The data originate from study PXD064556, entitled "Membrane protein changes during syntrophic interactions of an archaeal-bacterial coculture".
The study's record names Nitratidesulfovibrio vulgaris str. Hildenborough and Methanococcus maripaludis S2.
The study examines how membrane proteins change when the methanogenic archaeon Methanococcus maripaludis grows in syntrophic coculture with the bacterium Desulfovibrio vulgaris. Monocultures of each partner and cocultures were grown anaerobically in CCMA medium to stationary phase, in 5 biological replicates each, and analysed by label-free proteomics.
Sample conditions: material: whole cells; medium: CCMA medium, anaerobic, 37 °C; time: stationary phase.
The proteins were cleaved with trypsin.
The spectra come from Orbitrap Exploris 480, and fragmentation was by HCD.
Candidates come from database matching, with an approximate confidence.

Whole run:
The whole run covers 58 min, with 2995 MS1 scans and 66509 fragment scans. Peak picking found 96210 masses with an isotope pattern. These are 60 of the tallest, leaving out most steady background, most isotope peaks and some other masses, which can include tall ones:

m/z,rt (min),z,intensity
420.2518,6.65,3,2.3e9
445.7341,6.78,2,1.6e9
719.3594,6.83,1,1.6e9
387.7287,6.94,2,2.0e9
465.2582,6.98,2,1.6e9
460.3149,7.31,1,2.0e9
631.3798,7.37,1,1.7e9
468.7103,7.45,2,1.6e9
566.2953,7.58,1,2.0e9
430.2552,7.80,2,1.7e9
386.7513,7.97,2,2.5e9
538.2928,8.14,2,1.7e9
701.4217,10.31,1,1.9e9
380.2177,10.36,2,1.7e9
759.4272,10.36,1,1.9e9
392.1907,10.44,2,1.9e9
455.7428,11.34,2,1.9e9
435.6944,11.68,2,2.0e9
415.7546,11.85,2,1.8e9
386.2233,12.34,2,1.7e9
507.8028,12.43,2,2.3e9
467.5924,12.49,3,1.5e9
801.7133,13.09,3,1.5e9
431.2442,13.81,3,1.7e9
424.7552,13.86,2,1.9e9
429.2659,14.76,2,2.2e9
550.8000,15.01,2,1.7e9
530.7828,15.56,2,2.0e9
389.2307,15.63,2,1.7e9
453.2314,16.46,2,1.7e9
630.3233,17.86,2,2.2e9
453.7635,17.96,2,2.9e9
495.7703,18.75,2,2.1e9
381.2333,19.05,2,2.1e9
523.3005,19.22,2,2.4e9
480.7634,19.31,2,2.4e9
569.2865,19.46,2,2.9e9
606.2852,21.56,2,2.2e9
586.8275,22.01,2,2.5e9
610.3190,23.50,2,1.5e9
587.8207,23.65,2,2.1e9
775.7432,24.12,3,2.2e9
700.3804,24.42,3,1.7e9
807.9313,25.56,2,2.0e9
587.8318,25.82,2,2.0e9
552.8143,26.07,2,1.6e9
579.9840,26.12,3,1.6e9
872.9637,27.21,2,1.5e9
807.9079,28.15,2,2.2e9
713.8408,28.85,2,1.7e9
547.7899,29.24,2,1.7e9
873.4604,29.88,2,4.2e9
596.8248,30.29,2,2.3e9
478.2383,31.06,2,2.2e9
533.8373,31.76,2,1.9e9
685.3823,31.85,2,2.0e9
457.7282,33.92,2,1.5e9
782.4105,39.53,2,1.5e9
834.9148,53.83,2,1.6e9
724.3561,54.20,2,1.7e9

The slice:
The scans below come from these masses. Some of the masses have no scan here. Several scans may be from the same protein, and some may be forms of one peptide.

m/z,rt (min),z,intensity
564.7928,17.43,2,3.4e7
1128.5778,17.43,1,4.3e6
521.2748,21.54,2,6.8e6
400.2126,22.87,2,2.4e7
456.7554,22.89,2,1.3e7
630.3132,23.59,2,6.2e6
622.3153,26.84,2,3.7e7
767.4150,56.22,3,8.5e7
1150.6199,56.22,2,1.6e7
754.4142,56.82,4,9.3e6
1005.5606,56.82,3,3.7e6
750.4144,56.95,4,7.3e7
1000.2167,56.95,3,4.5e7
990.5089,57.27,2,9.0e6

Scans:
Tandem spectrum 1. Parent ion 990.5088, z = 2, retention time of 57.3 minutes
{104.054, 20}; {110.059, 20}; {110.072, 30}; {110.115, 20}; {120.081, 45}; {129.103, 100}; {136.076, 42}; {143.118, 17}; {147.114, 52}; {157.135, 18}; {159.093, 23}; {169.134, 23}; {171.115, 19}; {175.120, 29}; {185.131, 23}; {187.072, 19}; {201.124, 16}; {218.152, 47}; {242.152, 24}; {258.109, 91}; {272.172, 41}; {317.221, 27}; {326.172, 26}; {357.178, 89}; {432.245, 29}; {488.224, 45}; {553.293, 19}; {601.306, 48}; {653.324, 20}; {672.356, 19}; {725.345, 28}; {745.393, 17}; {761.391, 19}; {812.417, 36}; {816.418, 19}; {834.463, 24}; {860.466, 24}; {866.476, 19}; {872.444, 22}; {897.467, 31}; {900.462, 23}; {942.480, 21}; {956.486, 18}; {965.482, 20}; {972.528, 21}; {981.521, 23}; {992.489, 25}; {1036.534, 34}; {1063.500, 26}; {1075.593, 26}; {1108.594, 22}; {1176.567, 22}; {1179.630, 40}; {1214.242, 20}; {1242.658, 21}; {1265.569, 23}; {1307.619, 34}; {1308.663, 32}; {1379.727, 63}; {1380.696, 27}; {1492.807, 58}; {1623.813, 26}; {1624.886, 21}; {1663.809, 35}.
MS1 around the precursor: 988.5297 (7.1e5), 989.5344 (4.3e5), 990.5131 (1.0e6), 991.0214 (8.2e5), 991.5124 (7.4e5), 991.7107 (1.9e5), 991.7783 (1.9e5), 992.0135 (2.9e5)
Putative IDs:
#1 DAAVMLAEALEEIAVDVAK, carrying a sodium ion in place of a proton (+21.982 Da) at an undetermined site: high, 90%
Source protein: Archaeal histone B (HMmB, Q6LXK3, Methanococcus maripaludis)
Ions assigned:
{104.054, 20} immonium M; {110.059, 20} unknown; {110.072, 30} unknown; {110.115, 20} unknown; {120.081, 45} unknown; {129.103, 100} y1-H2O; {136.076, 42} unknown; {143.118, 17} int(AV-CO); {147.114, 52} y1; {157.135, 18} int(LA-CO); {159.093, 23} unknown; {169.134, 23} unknown; {171.115, 19} int(AV); {175.120, 29} unknown; {185.131, 23} int(LA); {187.072, 19} b2; {201.124, 16} y2-NH3; {218.152, 47} y2; {242.152, 24} int(AAV); {258.109, 91} b3; {272.172, 41} unknown; {317.221, 27} y3; {326.172, 26} unknown; {357.178, 89} b4; {432.245, 29} unknown; {488.224, 45} b5; {553.293, 19} y5; {601.306, 48} b6; {653.324, 20} unknown; {672.356, 19} b7; {725.345, 28} unknown; {745.393, 17} unknown; {761.391, 19} unknown; {812.417, 36} y15++; {816.418, 19} unknown; {834.463, 24} unknown; {860.466, 24} unknown; {866.476, 19} y8; {872.444, 22} unknown; {897.467, 31} y17++; {900.462, 23} unknown; {942.480, 21} unknown; {956.486, 18} unknown; {965.482, 20} unknown; {972.528, 21} unknown; {981.521, 23} parent-H2O++; {992.489, 25} unknown; {1036.534, 34} unknown; {1063.500, 26} unknown; {1075.593, 26} unknown; {1108.594, 22} y10; {1176.567, 22} unknown; {1179.630, 40} y11; {1214.242, 20} unknown; {1242.658, 21} unknown; {1265.569, 23} unknown; {1307.619, 34} unknown; {1308.663, 32} y12; {1379.727, 63} y13; {1380.696, 27} unknown; {1492.807, 58} y14; {1623.813, 26} y15; {1624.886, 21} unknown; {1663.809, 35} b16.

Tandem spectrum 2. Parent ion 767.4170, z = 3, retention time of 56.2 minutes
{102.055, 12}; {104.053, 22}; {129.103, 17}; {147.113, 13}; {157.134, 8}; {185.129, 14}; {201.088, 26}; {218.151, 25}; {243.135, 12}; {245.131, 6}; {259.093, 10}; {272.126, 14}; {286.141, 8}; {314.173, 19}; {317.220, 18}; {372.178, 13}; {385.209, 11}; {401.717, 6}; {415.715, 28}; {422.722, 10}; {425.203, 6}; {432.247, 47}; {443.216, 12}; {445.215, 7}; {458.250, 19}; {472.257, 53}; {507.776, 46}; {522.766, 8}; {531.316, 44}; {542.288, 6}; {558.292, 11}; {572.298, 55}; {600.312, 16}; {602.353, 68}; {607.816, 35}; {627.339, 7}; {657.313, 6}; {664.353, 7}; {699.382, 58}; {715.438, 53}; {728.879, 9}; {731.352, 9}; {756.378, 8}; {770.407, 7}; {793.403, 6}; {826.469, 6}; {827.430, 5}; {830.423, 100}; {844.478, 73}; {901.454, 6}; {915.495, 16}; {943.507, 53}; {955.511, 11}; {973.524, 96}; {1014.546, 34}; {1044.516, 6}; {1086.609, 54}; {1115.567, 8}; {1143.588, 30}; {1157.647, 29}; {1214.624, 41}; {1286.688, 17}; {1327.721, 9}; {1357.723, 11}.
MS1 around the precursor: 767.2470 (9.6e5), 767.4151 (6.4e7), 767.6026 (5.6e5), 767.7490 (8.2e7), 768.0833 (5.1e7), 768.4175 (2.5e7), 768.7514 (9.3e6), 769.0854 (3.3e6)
Compared with scan 1, the neutral mass is about 320.23 Da heavier. The peaks in common include scan 1's y1, y2 and y3.
Putative IDs:
#1 VSRDAAVMLAEALEEIAVDVAK: very high, 99%
Source protein: Archaeal histone B (HMmB, Q6LXK3, Methanococcus maripaludis)
Ions assigned:
{102.055, 12} immonium E; {104.053, 22} immonium M; {129.103, 17} y1-H2O; {147.113, 13} y1; {157.134, 8} int(LA-CO); {185.129, 14} int(LA); {201.088, 26} int(AE); {218.151, 25} y2; {243.135, 12} int(LE); {245.131, 6} int(ML); {259.093, 10} int(EE); {272.126, 14} int(AEA); {286.141, 8} int(AVD); {314.173, 19} int(LAE); {317.220, 18} y3; {372.178, 13} int(LEE); {385.209, 11} int(LAEA); {401.717, 6} unknown; {415.715, 28} b8++; {422.722, 10} unknown; {425.203, 6} unknown; {432.247, 47} y4; {443.216, 12} int(EALE); {445.215, 7} int(MLAE); {458.250, 19} unknown; {472.257, 53} b9++; {507.776, 46} b10++; {522.766, 8} unknown; {531.316, 44} y5; {542.288, 6} unknown; {558.292, 11} unknown; {572.298, 55} b11++; {600.312, 16} b6; {602.353, 68} y6; {607.816, 35} b12++; {627.339, 7} unknown; {657.313, 6} unknown; {664.353, 7} b13++; {699.382, 58} b7; {715.438, 53} y7; {728.879, 9} b14++; {731.352, 9} unknown; {756.378, 8} unknown; {770.407, 7} unknown; {793.403, 6} b15++; {826.469, 6} y8-H2O; {827.430, 5} unknown; {830.423, 100} b8; {844.478, 73} y8; {901.454, 6} unknown; {915.495, 16} unknown; {943.507, 53} b9; {955.511, 11} y9-H2O; {973.524, 96} y9; {1014.546, 34} b10; {1044.516, 6} unknown; {1086.609, 54} y10; {1115.567, 8} unknown; {1143.588, 30} b11; {1157.647, 29} y11; {1214.624, 41} b12; {1286.688, 17} y12; {1327.721, 9} b13; {1357.723, 11} y13.

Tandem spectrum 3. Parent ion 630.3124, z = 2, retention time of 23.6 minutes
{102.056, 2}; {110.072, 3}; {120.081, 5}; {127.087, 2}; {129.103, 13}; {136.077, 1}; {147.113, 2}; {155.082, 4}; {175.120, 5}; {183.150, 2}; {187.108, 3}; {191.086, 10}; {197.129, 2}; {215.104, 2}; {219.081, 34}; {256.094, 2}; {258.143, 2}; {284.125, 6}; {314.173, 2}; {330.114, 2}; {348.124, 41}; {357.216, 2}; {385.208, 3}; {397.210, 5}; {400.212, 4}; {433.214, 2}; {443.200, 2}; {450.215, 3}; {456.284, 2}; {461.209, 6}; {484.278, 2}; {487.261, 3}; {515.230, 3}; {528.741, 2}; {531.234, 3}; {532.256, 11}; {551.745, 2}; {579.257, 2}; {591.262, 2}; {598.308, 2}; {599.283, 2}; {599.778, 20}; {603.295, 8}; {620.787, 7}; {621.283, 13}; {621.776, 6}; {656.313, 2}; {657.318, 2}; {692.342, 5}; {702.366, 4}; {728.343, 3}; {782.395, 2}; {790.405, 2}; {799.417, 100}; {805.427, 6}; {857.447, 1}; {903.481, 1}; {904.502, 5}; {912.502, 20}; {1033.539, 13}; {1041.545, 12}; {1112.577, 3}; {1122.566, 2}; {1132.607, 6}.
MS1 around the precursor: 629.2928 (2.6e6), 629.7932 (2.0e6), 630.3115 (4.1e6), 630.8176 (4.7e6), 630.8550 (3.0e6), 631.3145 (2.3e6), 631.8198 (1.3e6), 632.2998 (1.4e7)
Putative IDs:
#1 M(ox)AELPVAPMER: very high, 99%
Source protein: Archaeal histone B (HMmB, Q6LXK3, Methanococcus maripaludis)
Ions assigned:
{102.056, 2} immonium E; {110.072, 3} unknown; {120.081, 5} unknown; {127.087, 2} unknown; {129.103, 13} unknown; {136.077, 1} unknown; {147.113, 2} unknown; {155.082, 4} b2-CH4SO; {175.120, 5} y1; {183.150, 2} unknown; {187.108, 3} unknown; {191.086, 10} a2; {197.129, 2} int(PV); {215.104, 2} unknown; {219.081, 34} b2; {256.094, 2} unknown; {258.143, 2} unknown; {284.125, 6} b3-CH4SO; {314.173, 2} int(AEL); {330.114, 2} b3-H2O; {348.124, 41} b3; {357.216, 2} unknown; {385.208, 3} unknown; {397.210, 5} b4-CH4SO; {400.212, 4} y7++; {433.214, 2} a4; {443.200, 2} b4-H2O; {450.215, 3} unknown; {456.284, 2} unknown; {461.209, 6} b4; {484.278, 2} unknown; {487.261, 3} unknown; {515.230, 3} y4-NH3; {528.741, 2} unknown; {531.234, 3} unknown; {532.256, 11} y4; {551.745, 2} unknown; {579.257, 2} unknown; {591.262, 2} unknown; {598.308, 2} unknown; {599.283, 2} unknown; {599.778, 20} unknown; {603.295, 8} y5; {620.787, 7} unknown; {621.283, 13} unknown; {621.776, 6} unknown; {656.313, 2} unknown; {657.318, 2} unknown; {692.342, 5} unknown; {702.366, 4} y6; {728.343, 3} unknown; {782.395, 2} y7-NH3; {790.405, 2} unknown; {799.417, 100} y7; {805.427, 6} unknown; {857.447, 1} unknown; {903.481, 1} unknown; {904.502, 5} unknown; {912.502, 20} y8; {1033.539, 13} unknown; {1041.545, 12} y9; {1112.577, 3} y10; {1122.566, 2} unknown; {1132.607, 6} unknown.
Another precursor seems to contribute: KVEVLLEGMSR, 2+, precursor 630.86. Ions: 357.216 b3, 450.215 y4, 456.284 b4, 579.257 y5, 692.342 y6, 805.427 y7, 904.502 y8, 1033.539 y9, 1132.607 y10

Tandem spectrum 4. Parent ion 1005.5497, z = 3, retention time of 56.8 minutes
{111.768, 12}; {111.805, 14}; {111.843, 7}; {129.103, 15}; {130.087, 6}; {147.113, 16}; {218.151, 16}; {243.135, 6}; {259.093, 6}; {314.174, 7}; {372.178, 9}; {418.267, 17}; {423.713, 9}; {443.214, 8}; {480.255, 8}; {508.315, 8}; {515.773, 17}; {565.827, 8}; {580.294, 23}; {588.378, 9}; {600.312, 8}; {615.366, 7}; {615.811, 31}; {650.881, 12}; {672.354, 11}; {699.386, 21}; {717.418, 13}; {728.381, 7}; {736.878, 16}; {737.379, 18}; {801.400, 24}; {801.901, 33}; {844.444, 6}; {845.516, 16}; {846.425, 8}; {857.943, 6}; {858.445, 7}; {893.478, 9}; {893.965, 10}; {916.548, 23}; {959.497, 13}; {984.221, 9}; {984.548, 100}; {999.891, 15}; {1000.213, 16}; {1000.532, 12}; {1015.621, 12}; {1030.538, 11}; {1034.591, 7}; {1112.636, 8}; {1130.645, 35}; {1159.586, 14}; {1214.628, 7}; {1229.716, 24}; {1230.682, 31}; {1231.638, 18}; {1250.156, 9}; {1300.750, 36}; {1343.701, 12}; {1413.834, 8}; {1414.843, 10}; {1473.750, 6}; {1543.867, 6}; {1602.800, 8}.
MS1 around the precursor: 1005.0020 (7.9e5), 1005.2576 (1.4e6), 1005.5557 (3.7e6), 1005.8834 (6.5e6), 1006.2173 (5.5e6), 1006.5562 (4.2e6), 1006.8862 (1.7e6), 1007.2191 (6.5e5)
Relative to scan 2, this peptide measures about 714.40 Da heavier. The peaks in common include scan 2's b6, b7, y1 and y2.
Putative IDs:
#1 VSRDAAVM(ox)LAEALEEIAVDVAKEAVSLAK: very high, 99%
Source protein: Archaeal histone B (HMmB, Q6LXK3, Methanococcus maripaludis)
Ions assigned:
{111.768, 12} unknown; {111.805, 14} unknown; {111.843, 7} unknown; {129.103, 15} y1-H2O; {130.087, 6} y1-NH3; {147.113, 16} y1; {218.151, 16} y2; {243.135, 6} int(LE); {259.093, 6} int(EE); {314.174, 7} int(LAE); {372.178, 9} int(LEE); {418.267, 17} y4; {423.713, 9} b8++; {443.214, 8} int(EALE); {480.255, 8} b9++; {508.315, 8} y10++; {515.773, 17} b10++; {565.827, 8} y11++; {580.294, 23} b11++; {588.378, 9} y6; {600.312, 8} b6; {615.366, 7} y12++; {615.811, 31} b12++; {650.881, 12} y13++; {672.354, 11} b13++; {699.386, 21} b7; {717.418, 13} y7; {728.381, 7} unknown; {736.878, 16} b14++; {737.379, 18} b14++ isotope; {801.400, 24} b15++; {801.901, 33} b15++ isotope; {844.444, 6} unknown; {845.516, 16} y8; {846.425, 8} b8; {857.943, 6} b16++; {858.445, 7} b16++ isotope; {893.478, 9} unknown; {893.965, 10} unknown; {916.548, 23} y9; {959.497, 13} b9; {984.221, 9} unknown; {984.548, 100} unknown; {999.891, 15} unknown; {1000.213, 16} unknown; {1000.532, 12} unknown; {1015.621, 12} y10; {1030.538, 11} b10; {1034.591, 7} unknown; {1112.636, 8} y11-H2O; {1130.645, 35} y11; {1159.586, 14} b11; {1214.628, 7} unknown; {1229.716, 24} y12; {1230.682, 31} unknown; {1231.638, 18} unknown; {1250.156, 9} unknown; {1300.750, 36} y13; {1343.701, 12} b13; {1413.834, 8} y14; {1414.843, 10} y14 isotope; {1473.750, 6} unknown; {1543.867, 6} unknown; {1602.800, 8} unknown.

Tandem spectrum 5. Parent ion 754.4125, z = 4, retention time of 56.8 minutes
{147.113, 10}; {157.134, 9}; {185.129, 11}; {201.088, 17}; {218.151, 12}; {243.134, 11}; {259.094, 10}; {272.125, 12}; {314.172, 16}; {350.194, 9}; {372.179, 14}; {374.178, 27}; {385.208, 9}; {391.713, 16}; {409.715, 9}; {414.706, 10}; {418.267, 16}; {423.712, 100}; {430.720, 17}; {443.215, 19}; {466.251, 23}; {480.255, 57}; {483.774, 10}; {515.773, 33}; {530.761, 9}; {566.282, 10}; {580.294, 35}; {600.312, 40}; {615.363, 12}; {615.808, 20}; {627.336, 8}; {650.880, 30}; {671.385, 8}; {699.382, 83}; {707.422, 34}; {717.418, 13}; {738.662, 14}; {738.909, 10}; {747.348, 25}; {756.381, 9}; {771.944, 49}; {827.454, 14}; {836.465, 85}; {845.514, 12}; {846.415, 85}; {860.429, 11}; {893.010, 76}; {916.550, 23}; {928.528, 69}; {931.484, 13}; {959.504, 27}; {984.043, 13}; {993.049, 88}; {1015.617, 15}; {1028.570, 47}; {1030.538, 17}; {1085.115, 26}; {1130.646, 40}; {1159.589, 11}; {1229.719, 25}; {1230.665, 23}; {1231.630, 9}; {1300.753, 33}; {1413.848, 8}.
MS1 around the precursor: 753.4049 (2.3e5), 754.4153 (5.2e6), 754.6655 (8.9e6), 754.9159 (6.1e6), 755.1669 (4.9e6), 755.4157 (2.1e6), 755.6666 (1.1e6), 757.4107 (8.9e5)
The same neutral mass as scan 4, at another charge and at about the same time. The peaks in common include that scan's y9, y10, y11, y12, y12++, y13, y13++ and y14.
Putative IDs:
#1 VSRDAAVM(ox)LAEALEEIAVDVAKEAVSLAK: very high, 99%
Source protein: Archaeal histone B (HMmB, Q6LXK3, Methanococcus maripaludis)
Ions assigned:
{147.113, 10} y1; {157.134, 9} int(LA-CO); {185.129, 11} int(LA); {201.088, 17} int(AE); {218.151, 12} y2; {243.134, 11} int(LE); {259.094, 10} int(EE); {272.125, 12} int(AEA); {314.172, 16} int(LAE); {350.194, 9} b7++; {372.179, 14} int(LEE); {374.178, 27} unknown; {385.208, 9} int(LAEA); {391.713, 16} unknown; {409.715, 9} unknown; {414.706, 10} b8-H2O++; {418.267, 16} y4; {423.712, 100} b8++; {430.720, 17} unknown; {443.215, 19} int(EALE); {466.251, 23} unknown; {480.255, 57} b9++; {483.774, 10} unknown; {515.773, 33} b10++; {530.761, 9} unknown; {566.282, 10} unknown; {580.294, 35} b11++; {600.312, 40} b6; {615.363, 12} y12++; {615.808, 20} b12++; {627.336, 8} unknown; {650.880, 30} y13++; {671.385, 8} a7; {699.382, 83} b7; {707.422, 34} y14++; {717.418, 13} y7; {738.662, 14} unknown; {738.909, 10} unknown; {747.348, 25} unknown; {756.381, 9} unknown; {771.944, 49} y15++; {827.454, 14} y16-H2O++; {836.465, 85} y16++; {845.514, 12} y8; {846.415, 85} b8; {860.429, 11} unknown; {893.010, 76} y17++; {916.550, 23} y9; {928.528, 69} y18++; {931.484, 13} unknown; {959.504, 27} b9; {984.043, 13} y19-H2O++; {993.049, 88} y19++; {1015.617, 15} y10; {1028.570, 47} y20++; {1030.538, 17} b10; {1085.115, 26} y21++; {1130.646, 40} y11; {1159.589, 11} b11; {1229.719, 25} y12; {1230.665, 23} unknown; {1231.630, 9} unknown; {1300.753, 33} y13; {1413.848, 8} y14.

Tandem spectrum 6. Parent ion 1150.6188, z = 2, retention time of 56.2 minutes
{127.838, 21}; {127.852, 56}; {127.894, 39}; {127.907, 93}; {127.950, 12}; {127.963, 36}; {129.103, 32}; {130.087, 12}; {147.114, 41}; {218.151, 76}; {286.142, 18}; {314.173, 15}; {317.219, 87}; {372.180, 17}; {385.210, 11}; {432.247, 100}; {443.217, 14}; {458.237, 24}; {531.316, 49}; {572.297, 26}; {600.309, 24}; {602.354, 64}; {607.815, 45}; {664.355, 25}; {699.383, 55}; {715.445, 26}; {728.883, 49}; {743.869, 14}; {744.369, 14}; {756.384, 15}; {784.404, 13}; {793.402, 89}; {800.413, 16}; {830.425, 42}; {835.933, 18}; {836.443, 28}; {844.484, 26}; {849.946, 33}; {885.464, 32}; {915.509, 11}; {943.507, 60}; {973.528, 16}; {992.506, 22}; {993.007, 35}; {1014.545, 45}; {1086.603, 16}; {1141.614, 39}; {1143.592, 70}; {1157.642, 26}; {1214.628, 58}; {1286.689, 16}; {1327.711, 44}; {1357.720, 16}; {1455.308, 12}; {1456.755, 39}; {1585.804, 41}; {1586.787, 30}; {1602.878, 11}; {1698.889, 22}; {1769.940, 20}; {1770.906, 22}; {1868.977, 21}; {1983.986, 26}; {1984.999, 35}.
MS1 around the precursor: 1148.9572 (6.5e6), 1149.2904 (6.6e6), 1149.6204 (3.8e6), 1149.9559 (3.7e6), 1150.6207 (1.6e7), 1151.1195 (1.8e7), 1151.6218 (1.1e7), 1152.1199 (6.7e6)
The same neutral mass as scan 2, in a different charge state and at about the same time. Recurring here: that scan's y6, y7, y8, y9, y10, y11, y12 and y13.
Putative IDs:
#1 VSRDAAVMLAEALEEIAVDVAK: very high, 99%
Source protein: Archaeal histone B (HMmB, Q6LXK3, Methanococcus maripaludis)
Ions assigned:
{127.838, 21} unknown; {127.852, 56} unknown; {127.894, 39} unknown; {127.907, 93} unknown; {127.950, 12} unknown; {127.963, 36} unknown; {129.103, 32} y1-H2O; {130.087, 12} y1-NH3; {147.114, 41} y1; {218.151, 76} y2; {286.142, 18} int(AVD); {314.173, 15} int(LAE); {317.219, 87} y3; {372.180, 17} int(LEE); {385.210, 11} int(LAEA); {432.247, 100} y4; {443.217, 14} int(EALE); {458.237, 24} b4; {531.316, 49} y5; {572.297, 26} b11++; {600.309, 24} b6; {602.354, 64} y6; {607.815, 45} b12++; {664.355, 25} b13++; {699.383, 55} b7; {715.445, 26} y7; {728.883, 49} b14++; {743.869, 14} unknown; {744.369, 14} unknown; {756.384, 15} unknown; {784.404, 13} b15-H2O++; {793.402, 89} b15++; {800.413, 16} unknown; {830.425, 42} b8; {835.933, 18} unknown; {836.443, 28} unknown; {844.484, 26} y8; {849.946, 33} b16++; {885.464, 32} b17++; {915.509, 11} a9; {943.507, 60} b9; {973.528, 16} y9; {992.506, 22} b19++; {993.007, 35} b19++ isotope; {1014.545, 45} b10; {1086.603, 16} y10; {1141.614, 39} parent-H2O++; {1143.592, 70} b11; {1157.642, 26} y11; {1214.628, 58} b12; {1286.689, 16} y12; {1327.711, 44} b13; {1357.720, 16} y13; {1455.308, 12} unknown; {1456.755, 39} b14; {1585.804, 41} b15; {1586.787, 30} unknown; {1602.878, 11} unknown; {1698.889, 22} b16; {1769.940, 20} b17; {1770.906, 22} unknown; {1868.977, 21} b18; {1983.986, 26} unknown; {1984.999, 35} unknown.

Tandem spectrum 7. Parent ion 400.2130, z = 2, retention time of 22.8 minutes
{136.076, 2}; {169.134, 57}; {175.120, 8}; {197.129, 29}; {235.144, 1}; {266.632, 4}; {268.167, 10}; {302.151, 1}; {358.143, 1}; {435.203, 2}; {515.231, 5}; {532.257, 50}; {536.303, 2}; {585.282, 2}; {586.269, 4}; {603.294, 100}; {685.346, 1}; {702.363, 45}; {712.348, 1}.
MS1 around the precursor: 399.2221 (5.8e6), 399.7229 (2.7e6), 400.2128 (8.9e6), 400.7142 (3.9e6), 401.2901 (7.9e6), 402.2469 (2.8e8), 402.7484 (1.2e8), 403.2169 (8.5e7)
Against scan 3, the neutral mass is about 460.20 Da lighter. Shared peaks include scan 3's y1, y4, y5 and y6.
Putative IDs:
#1 PVAPMER: very high, 99%
Source protein: Archaeal histone B (HMmB, Q6LXK3, Methanococcus maripaludis)
Ions assigned:
{136.076, 2} unknown; {169.134, 57} a2; {175.120, 8} y1; {197.129, 29} b2; {235.144, 1} unknown; {266.632, 4} y4++; {268.167, 10} b3; {302.151, 1} y5++; {358.143, 1} int(PME); {435.203, 2} y3; {515.231, 5} y4-NH3; {532.257, 50} y4; {536.303, 2} unknown; {585.282, 2} y5-H2O; {586.269, 4} y5-NH3; {603.294, 100} y5; {685.346, 1} unknown; {702.363, 45} y6; {712.348, 1} unknown.

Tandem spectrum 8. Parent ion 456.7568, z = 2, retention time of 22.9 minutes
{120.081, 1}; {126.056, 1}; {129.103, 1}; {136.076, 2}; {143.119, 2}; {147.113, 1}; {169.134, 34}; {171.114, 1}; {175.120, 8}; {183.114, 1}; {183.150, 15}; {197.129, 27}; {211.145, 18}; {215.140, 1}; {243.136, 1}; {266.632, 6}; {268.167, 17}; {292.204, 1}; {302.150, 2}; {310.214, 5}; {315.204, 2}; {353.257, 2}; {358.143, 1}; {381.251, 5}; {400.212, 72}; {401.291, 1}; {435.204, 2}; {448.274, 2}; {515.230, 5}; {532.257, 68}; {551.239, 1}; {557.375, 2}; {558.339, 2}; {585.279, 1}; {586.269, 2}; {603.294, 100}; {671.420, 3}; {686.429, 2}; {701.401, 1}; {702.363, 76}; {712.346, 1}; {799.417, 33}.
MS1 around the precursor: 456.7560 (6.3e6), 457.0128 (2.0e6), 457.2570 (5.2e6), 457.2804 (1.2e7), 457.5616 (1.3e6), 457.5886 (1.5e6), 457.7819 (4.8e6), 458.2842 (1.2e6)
Against scan 7, this peptide measures about 113.09 Da heavier. The two peak together, so the shorter may have broken off the longer in the ion source. The peaks in common include that scan's y1, y3, y4, y4++, y5, y5++ and y6. Moved by the same mass: that scan's b2 to 310.214 (b3 here), b3 to 381.251 (b4 here).
Putative IDs:
#1 LPVAPMER: very high, 99%
Source protein: Archaeal histone B (HMmB, Q6LXK3, Methanococcus maripaludis)
Ions assigned:
{120.081, 1} unknown; {126.056, 1} unknown; {129.103, 1} unknown; {136.076, 2} unknown; {143.119, 2} int(VA-CO); {147.113, 1} unknown; {169.134, 34} int(PV-CO); {171.114, 1} int(VA); {175.120, 8} y1; {183.114, 1} unknown; {183.150, 15} a2; {197.129, 27} int(PV); {211.145, 18} b2; {215.140, 1} unknown; {243.136, 1} unknown; {266.632, 6} y4++; {268.167, 17} int(PVA); {292.204, 1} b3-H2O; {302.150, 2} y5++; {310.214, 5} b3; {315.204, 2} unknown; {353.257, 2} a4; {358.143, 1} int(PME); {381.251, 5} b4; {400.212, 72} y7++; {401.291, 1} unknown; {435.204, 2} y3; {448.274, 2} unknown; {515.230, 5} y4-NH3; {532.257, 68} y4; {551.239, 1} unknown; {557.375, 2} unknown; {558.339, 2} unknown; {585.279, 1} y5-H2O; {586.269, 2} y5-NH3; {603.294, 100} y5; {671.420, 3} unknown; {686.429, 2} unknown; {701.401, 1} unknown; {702.363, 76} y6; {712.346, 1} unknown; {799.417, 33} y7.

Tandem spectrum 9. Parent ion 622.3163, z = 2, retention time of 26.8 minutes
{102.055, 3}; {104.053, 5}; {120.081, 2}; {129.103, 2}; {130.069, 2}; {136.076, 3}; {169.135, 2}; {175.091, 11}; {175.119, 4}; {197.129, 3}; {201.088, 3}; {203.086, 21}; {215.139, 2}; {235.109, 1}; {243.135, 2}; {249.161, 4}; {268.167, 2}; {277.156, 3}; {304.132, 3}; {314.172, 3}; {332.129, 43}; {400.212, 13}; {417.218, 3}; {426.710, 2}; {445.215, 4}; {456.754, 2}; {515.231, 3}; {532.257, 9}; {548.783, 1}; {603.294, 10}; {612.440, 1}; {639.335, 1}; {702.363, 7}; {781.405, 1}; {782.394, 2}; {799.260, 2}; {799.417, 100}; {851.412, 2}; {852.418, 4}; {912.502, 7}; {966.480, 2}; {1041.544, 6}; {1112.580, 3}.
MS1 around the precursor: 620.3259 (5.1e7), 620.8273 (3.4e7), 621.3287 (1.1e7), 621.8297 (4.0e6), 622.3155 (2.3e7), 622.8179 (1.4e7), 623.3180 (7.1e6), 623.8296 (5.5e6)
Relative to scan 3, the neutral mass is about 15.99 Da lighter. Recurring here: that scan's y4, y5, y6, y7, y7++, y8, y9 and y10. Moved by the same mass: scan 3's b2 to 203.086, b3 to 332.129, b4 to 445.215.
Putative IDs:
#1 MAELPVAPMER: very high, 99%
Source protein: Archaeal histone B (HMmB, Q6LXK3, Methanococcus maripaludis)
Ions assigned:
{102.055, 3} immonium E; {104.053, 5} immonium M; {120.081, 2} unknown; {129.103, 2} unknown; {130.069, 2} unknown; {136.076, 3} unknown; {169.135, 2} int(PV-CO); {175.091, 11} a2; {175.119, 4} y1; {197.129, 3} int(PV); {201.088, 3} int(AE); {203.086, 21} b2; {215.139, 2} int(EL-CO); {235.109, 1} unknown; {243.135, 2} int(EL); {249.161, 4} unknown; {268.167, 2} int(PVA); {277.156, 3} unknown; {304.132, 3} a3; {314.172, 3} int(AEL); {332.129, 43} b3; {400.212, 13} y7++; {417.218, 3} a4; {426.710, 2} unknown; {445.215, 4} b4; {456.754, 2} y8++; {515.231, 3} y4-NH3; {532.257, 9} y4; {548.783, 1} unknown; {603.294, 10} y5; {612.440, 1} unknown; {639.335, 1} unknown; {702.363, 7} y6; {781.405, 1} y7-H2O; {782.394, 2} y7-NH3; {799.260, 2} unknown; {799.417, 100} y7; {851.412, 2} unknown; {852.418, 4} unknown; {912.502, 7} y8; {966.480, 2} unknown; {1041.544, 6} y9; {1112.580, 3} y10.

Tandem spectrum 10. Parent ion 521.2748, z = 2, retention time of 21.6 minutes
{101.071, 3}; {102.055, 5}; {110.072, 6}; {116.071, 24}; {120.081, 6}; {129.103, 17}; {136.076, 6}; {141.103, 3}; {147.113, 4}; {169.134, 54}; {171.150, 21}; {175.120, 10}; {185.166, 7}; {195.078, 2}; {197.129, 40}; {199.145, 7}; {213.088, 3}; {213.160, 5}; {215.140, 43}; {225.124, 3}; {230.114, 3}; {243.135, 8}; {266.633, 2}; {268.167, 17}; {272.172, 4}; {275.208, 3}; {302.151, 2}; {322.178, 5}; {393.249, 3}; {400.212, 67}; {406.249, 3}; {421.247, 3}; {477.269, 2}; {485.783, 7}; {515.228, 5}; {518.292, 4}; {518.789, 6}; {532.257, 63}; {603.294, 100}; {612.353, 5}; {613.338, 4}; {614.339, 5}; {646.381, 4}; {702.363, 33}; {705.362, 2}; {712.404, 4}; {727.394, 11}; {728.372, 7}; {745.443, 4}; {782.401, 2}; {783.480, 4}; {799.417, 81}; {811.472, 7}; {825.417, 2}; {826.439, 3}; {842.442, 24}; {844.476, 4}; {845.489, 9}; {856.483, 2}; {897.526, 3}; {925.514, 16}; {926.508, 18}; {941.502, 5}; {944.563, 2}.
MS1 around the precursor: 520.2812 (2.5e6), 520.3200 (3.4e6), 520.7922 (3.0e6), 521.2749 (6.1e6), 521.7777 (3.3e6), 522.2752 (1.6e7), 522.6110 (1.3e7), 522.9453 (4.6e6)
Against scan 8, the neutral mass is about 129.04 Da heavier. The peaks in common include that scan's y1, y4, y4++, y5, y5++, y6, y7 and y7++.
Putative IDs:
#1 ELPVAPMER: very high, 99%
Source protein: Archaeal histone B (HMmB, Q6LXK3, Methanococcus maripaludis)
Ions assigned:
{101.071, 3} unknown; {102.055, 5} a1; {110.072, 6} unknown; {116.071, 24} unknown; {120.081, 6} unknown; {129.103, 17} unknown; {136.076, 6} unknown; {141.103, 3} unknown; {147.113, 4} unknown; {169.134, 54} int(PV-CO); {171.150, 21} unknown; {175.120, 10} y1; {185.166, 7} unknown; {195.078, 2} unknown; {197.129, 40} int(PV); {199.145, 7} unknown; {213.088, 3} unknown; {213.160, 5} unknown; {215.140, 43} a2; {225.124, 3} b2-H2O; {230.114, 3} unknown; {243.135, 8} b2; {266.633, 2} y4++; {268.167, 17} int(PVA); {272.172, 4} unknown; {275.208, 3} unknown; {302.151, 2} y5++; {322.178, 5} b3-H2O; {393.249, 3} unknown; {400.212, 67} y7++; {406.249, 3} unknown; {421.247, 3} b4-H2O; {477.269, 2} unknown; {485.783, 7} unknown; {515.228, 5} y4-NH3; {518.292, 4} unknown; {518.789, 6} unknown; {532.257, 63} y4; {603.294, 100} y5; {612.353, 5} unknown; {613.338, 4} unknown; {614.339, 5} unknown; {646.381, 4} unknown; {702.363, 33} y6; {705.362, 2} unknown; {712.404, 4} unknown; {727.394, 11} unknown; {728.372, 7} unknown; {745.443, 4} unknown; {782.401, 2} unknown; {783.480, 4} unknown; {799.417, 81} y7; {811.472, 7} unknown; {825.417, 2} unknown; {826.439, 3} unknown; {842.442, 24} unknown; {844.476, 4} unknown; {845.489, 9} unknown; {856.483, 2} unknown; {897.526, 3} unknown; {925.514, 16} unknown; {926.508, 18} unknown; {941.502, 5} unknown; {944.563, 2} unknown.

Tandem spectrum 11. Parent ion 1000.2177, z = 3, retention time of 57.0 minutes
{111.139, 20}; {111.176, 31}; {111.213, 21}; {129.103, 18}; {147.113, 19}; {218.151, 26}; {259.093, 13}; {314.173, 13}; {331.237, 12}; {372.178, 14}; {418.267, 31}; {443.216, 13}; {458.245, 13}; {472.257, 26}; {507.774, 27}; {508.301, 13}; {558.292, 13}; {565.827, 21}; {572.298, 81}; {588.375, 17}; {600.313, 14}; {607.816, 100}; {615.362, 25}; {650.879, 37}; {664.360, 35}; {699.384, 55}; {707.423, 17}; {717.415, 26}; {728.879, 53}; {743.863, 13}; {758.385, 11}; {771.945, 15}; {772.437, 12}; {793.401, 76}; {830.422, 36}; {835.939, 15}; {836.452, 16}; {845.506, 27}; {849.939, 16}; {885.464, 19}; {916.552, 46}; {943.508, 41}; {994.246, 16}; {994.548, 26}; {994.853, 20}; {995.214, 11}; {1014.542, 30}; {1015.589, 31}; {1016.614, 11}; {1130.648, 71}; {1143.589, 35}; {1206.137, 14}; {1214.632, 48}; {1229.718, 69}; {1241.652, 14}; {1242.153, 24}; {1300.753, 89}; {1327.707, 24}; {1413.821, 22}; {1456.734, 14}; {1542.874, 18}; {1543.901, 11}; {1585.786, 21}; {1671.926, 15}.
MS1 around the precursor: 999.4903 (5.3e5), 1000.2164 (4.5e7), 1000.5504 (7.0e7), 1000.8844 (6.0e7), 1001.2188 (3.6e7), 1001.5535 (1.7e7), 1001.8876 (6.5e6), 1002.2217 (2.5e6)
Against scan 5, the neutral mass is about 15.99 Da lighter. The peaks in common include scan 5's y11, y12, y12++, y13, y13++, y14, y14++ and y15++. Shifted by that mass, divided by the ion's charge: scan 5's b8 to 830.422, b9 to 943.508, b9++ to 472.257, b10 to 1014.542, b10++ to 507.774.
Putative IDs:
#1 VSRDAAVMLAEALEEIAVDVAKEAVSLAK: very high, 99%
Source protein: Archaeal histone B (HMmB, Q6LXK3, Methanococcus maripaludis)
Ions assigned:
{111.139, 20} unknown; {111.176, 31} unknown; {111.213, 21} unknown; {129.103, 18} y1-H2O; {147.113, 19} y1; {218.151, 26} y2; {259.093, 13} int(EE); {314.173, 13} int(LAE); {331.237, 12} y3; {372.178, 14} int(LEE); {418.267, 31} y4; {443.216, 13} int(EALE); {458.245, 13} unknown; {472.257, 26} b9++; {507.774, 27} b10++; {508.301, 13} unknown; {558.292, 13} unknown; {565.827, 21} y11++; {572.298, 81} b11++; {588.375, 17} y6; {600.313, 14} b6; {607.816, 100} b12++; {615.362, 25} y12++; {650.879, 37} y13++; {664.360, 35} b13++; {699.384, 55} b7; {707.423, 17} y14++; {717.415, 26} y7; {728.879, 53} b14++; {743.863, 13} unknown; {758.385, 11} unknown; {771.945, 15} y15++; {772.437, 12} unknown; {793.401, 76} b15++; {830.422, 36} b8; {835.939, 15} unknown; {836.452, 16} unknown; {845.506, 27} y8; {849.939, 16} b16++; {885.464, 19} b17++; {916.552, 46} y9; {943.508, 41} b9; {994.246, 16} unknown; {994.548, 26} parent-NH3+++; {994.853, 20} unknown; {995.214, 11} unknown; {1014.542, 30} b10; {1015.589, 31} unknown; {1016.614, 11} unknown; {1130.648, 71} y11; {1143.589, 35} b11; {1206.137, 14} b23++; {1214.632, 48} b12; {1229.718, 69} y12; {1241.652, 14} b24++; {1242.153, 24} b24++ isotope; {1300.753, 89} y13; {1327.707, 24} b13; {1413.821, 22} y14; {1456.734, 14} b14; {1542.874, 18} y15; {1543.901, 11} unknown; {1585.786, 21} b15; {1671.926, 15} y16.

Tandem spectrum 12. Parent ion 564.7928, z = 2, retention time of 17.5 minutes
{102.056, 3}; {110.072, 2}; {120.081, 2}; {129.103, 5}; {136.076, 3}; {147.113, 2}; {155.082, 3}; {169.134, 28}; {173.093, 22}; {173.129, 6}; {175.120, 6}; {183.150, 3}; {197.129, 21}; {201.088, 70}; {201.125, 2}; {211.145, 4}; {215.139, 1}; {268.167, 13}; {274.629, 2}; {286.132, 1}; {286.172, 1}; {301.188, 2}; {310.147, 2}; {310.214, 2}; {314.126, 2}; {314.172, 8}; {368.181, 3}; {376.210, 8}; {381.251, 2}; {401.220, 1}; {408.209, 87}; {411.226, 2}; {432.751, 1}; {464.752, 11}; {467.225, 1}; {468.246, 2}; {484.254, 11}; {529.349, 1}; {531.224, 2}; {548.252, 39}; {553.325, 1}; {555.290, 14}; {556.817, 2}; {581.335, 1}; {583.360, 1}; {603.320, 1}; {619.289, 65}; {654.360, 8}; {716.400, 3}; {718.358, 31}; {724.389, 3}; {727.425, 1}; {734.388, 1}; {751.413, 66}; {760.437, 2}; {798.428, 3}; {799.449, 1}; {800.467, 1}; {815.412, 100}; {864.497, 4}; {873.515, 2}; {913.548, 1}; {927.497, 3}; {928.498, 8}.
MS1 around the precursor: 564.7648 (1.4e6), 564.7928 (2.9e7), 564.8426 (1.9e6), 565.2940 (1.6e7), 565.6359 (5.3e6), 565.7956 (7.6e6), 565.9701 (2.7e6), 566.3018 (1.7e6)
Relative to scan 10, this peptide measures about 87.04 Da heavier. The peaks in common include that scan's y1. Moved by the same mass, divided by the ion's charge: scan 10's y4 to 619.289 (y5 here), y4++ to 310.147 (y5++ here).
Putative IDs:
#1 AELPVAPM(ox)ER: very high, 99%
Source protein: Archaeal histone B (HMmB, Q6LXK3, Methanococcus maripaludis)
Ions assigned:
{102.056, 3} immonium E; {110.072, 2} unknown; {120.081, 2} unknown; {129.103, 5} unknown; {136.076, 3} unknown; {147.113, 2} unknown; {155.082, 3} unknown; {169.134, 28} int(PV-CO); {173.093, 22} a2; {173.129, 6} unknown; {175.120, 6} y1; {183.150, 3} int(LP-CO); {197.129, 21} int(PV); {201.088, 70} b2; {201.125, 2} unknown; {211.145, 4} int(LP); {215.139, 1} unknown; {268.167, 13} int(PVA); {274.629, 2} unknown; {286.132, 1} unknown; {286.172, 1} unknown; {301.188, 2} unknown; {310.147, 2} y5++; {310.214, 2} int(LPV); {314.126, 2} unknown; {314.172, 8} b3; {368.181, 3} unknown; {376.210, 8} y7-CH4SO++; {381.251, 2} int(LPVA); {401.220, 1} unknown; {408.209, 87} y7++; {411.226, 2} b4; {432.751, 1} y8-CH4SO++; {464.752, 11} y8++; {467.225, 1} unknown; {468.246, 2} unknown; {484.254, 11} y4-CH4SO; {529.349, 1} unknown; {531.224, 2} y4-NH3; {548.252, 39} y4; {553.325, 1} unknown; {555.290, 14} y5-CH4SO; {556.817, 2} unknown; {581.335, 1} b6; {583.360, 1} unknown; {603.320, 1} unknown; {619.289, 65} y5; {654.360, 8} y6-CH4SO; {716.400, 3} unknown; {718.358, 31} y6; {724.389, 3} unknown; {727.425, 1} unknown; {734.388, 1} unknown; {751.413, 66} y7-CH4SO; {760.437, 2} unknown; {798.428, 3} unknown; {799.449, 1} unknown; {800.467, 1} unknown; {815.412, 100} y7; {864.497, 4} y8-CH4SO; {873.515, 2} unknown; {913.548, 1} unknown; {927.497, 3} unknown; {928.498, 8} y8.

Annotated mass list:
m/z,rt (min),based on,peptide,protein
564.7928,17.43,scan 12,AELPVAPM(ox)ER,HMmB
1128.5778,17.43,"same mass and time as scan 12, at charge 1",AELPVAPM(ox)ER,HMmB
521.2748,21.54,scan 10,ELPVAPMER,HMmB
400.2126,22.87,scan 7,PVAPMER,HMmB
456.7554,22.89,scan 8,LPVAPMER,HMmB
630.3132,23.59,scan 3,M(ox)AELPVAPMER,HMmB
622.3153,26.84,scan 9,MAELPVAPMER,HMmB
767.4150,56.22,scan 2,VSRDAAVMLAEALEEIAVDVAK,HMmB
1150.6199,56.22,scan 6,VSRDAAVMLAEALEEIAVDVAK,HMmB
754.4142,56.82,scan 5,VSRDAAVM(ox)LAEALEEIAVDVAKEAVSLAK,HMmB
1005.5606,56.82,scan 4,VSRDAAVM(ox)LAEALEEIAVDVAKEAVSLAK,HMmB
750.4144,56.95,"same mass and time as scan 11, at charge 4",VSRDAAVMLAEALEEIAVDVAKEAVSLAK,HMmB
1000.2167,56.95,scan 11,VSRDAAVMLAEALEEIAVDVAKEAVSLAK,HMmB
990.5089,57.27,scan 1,DAAVMLAEALEEIAVDVAK with a sodium ion in place of a proton (+21.982 Da) (unlocalised),HMmB

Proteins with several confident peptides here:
- Scans 1, 2, 3, 4, 5, 6, 7, 8, 9, 10, 11 and 12: 8 peptides of Archaeal histone B (HMmB, Q6LXK3, Methanococcus maripaludis). These scans cover residues 1-11 and 21-49 of its 66 residues.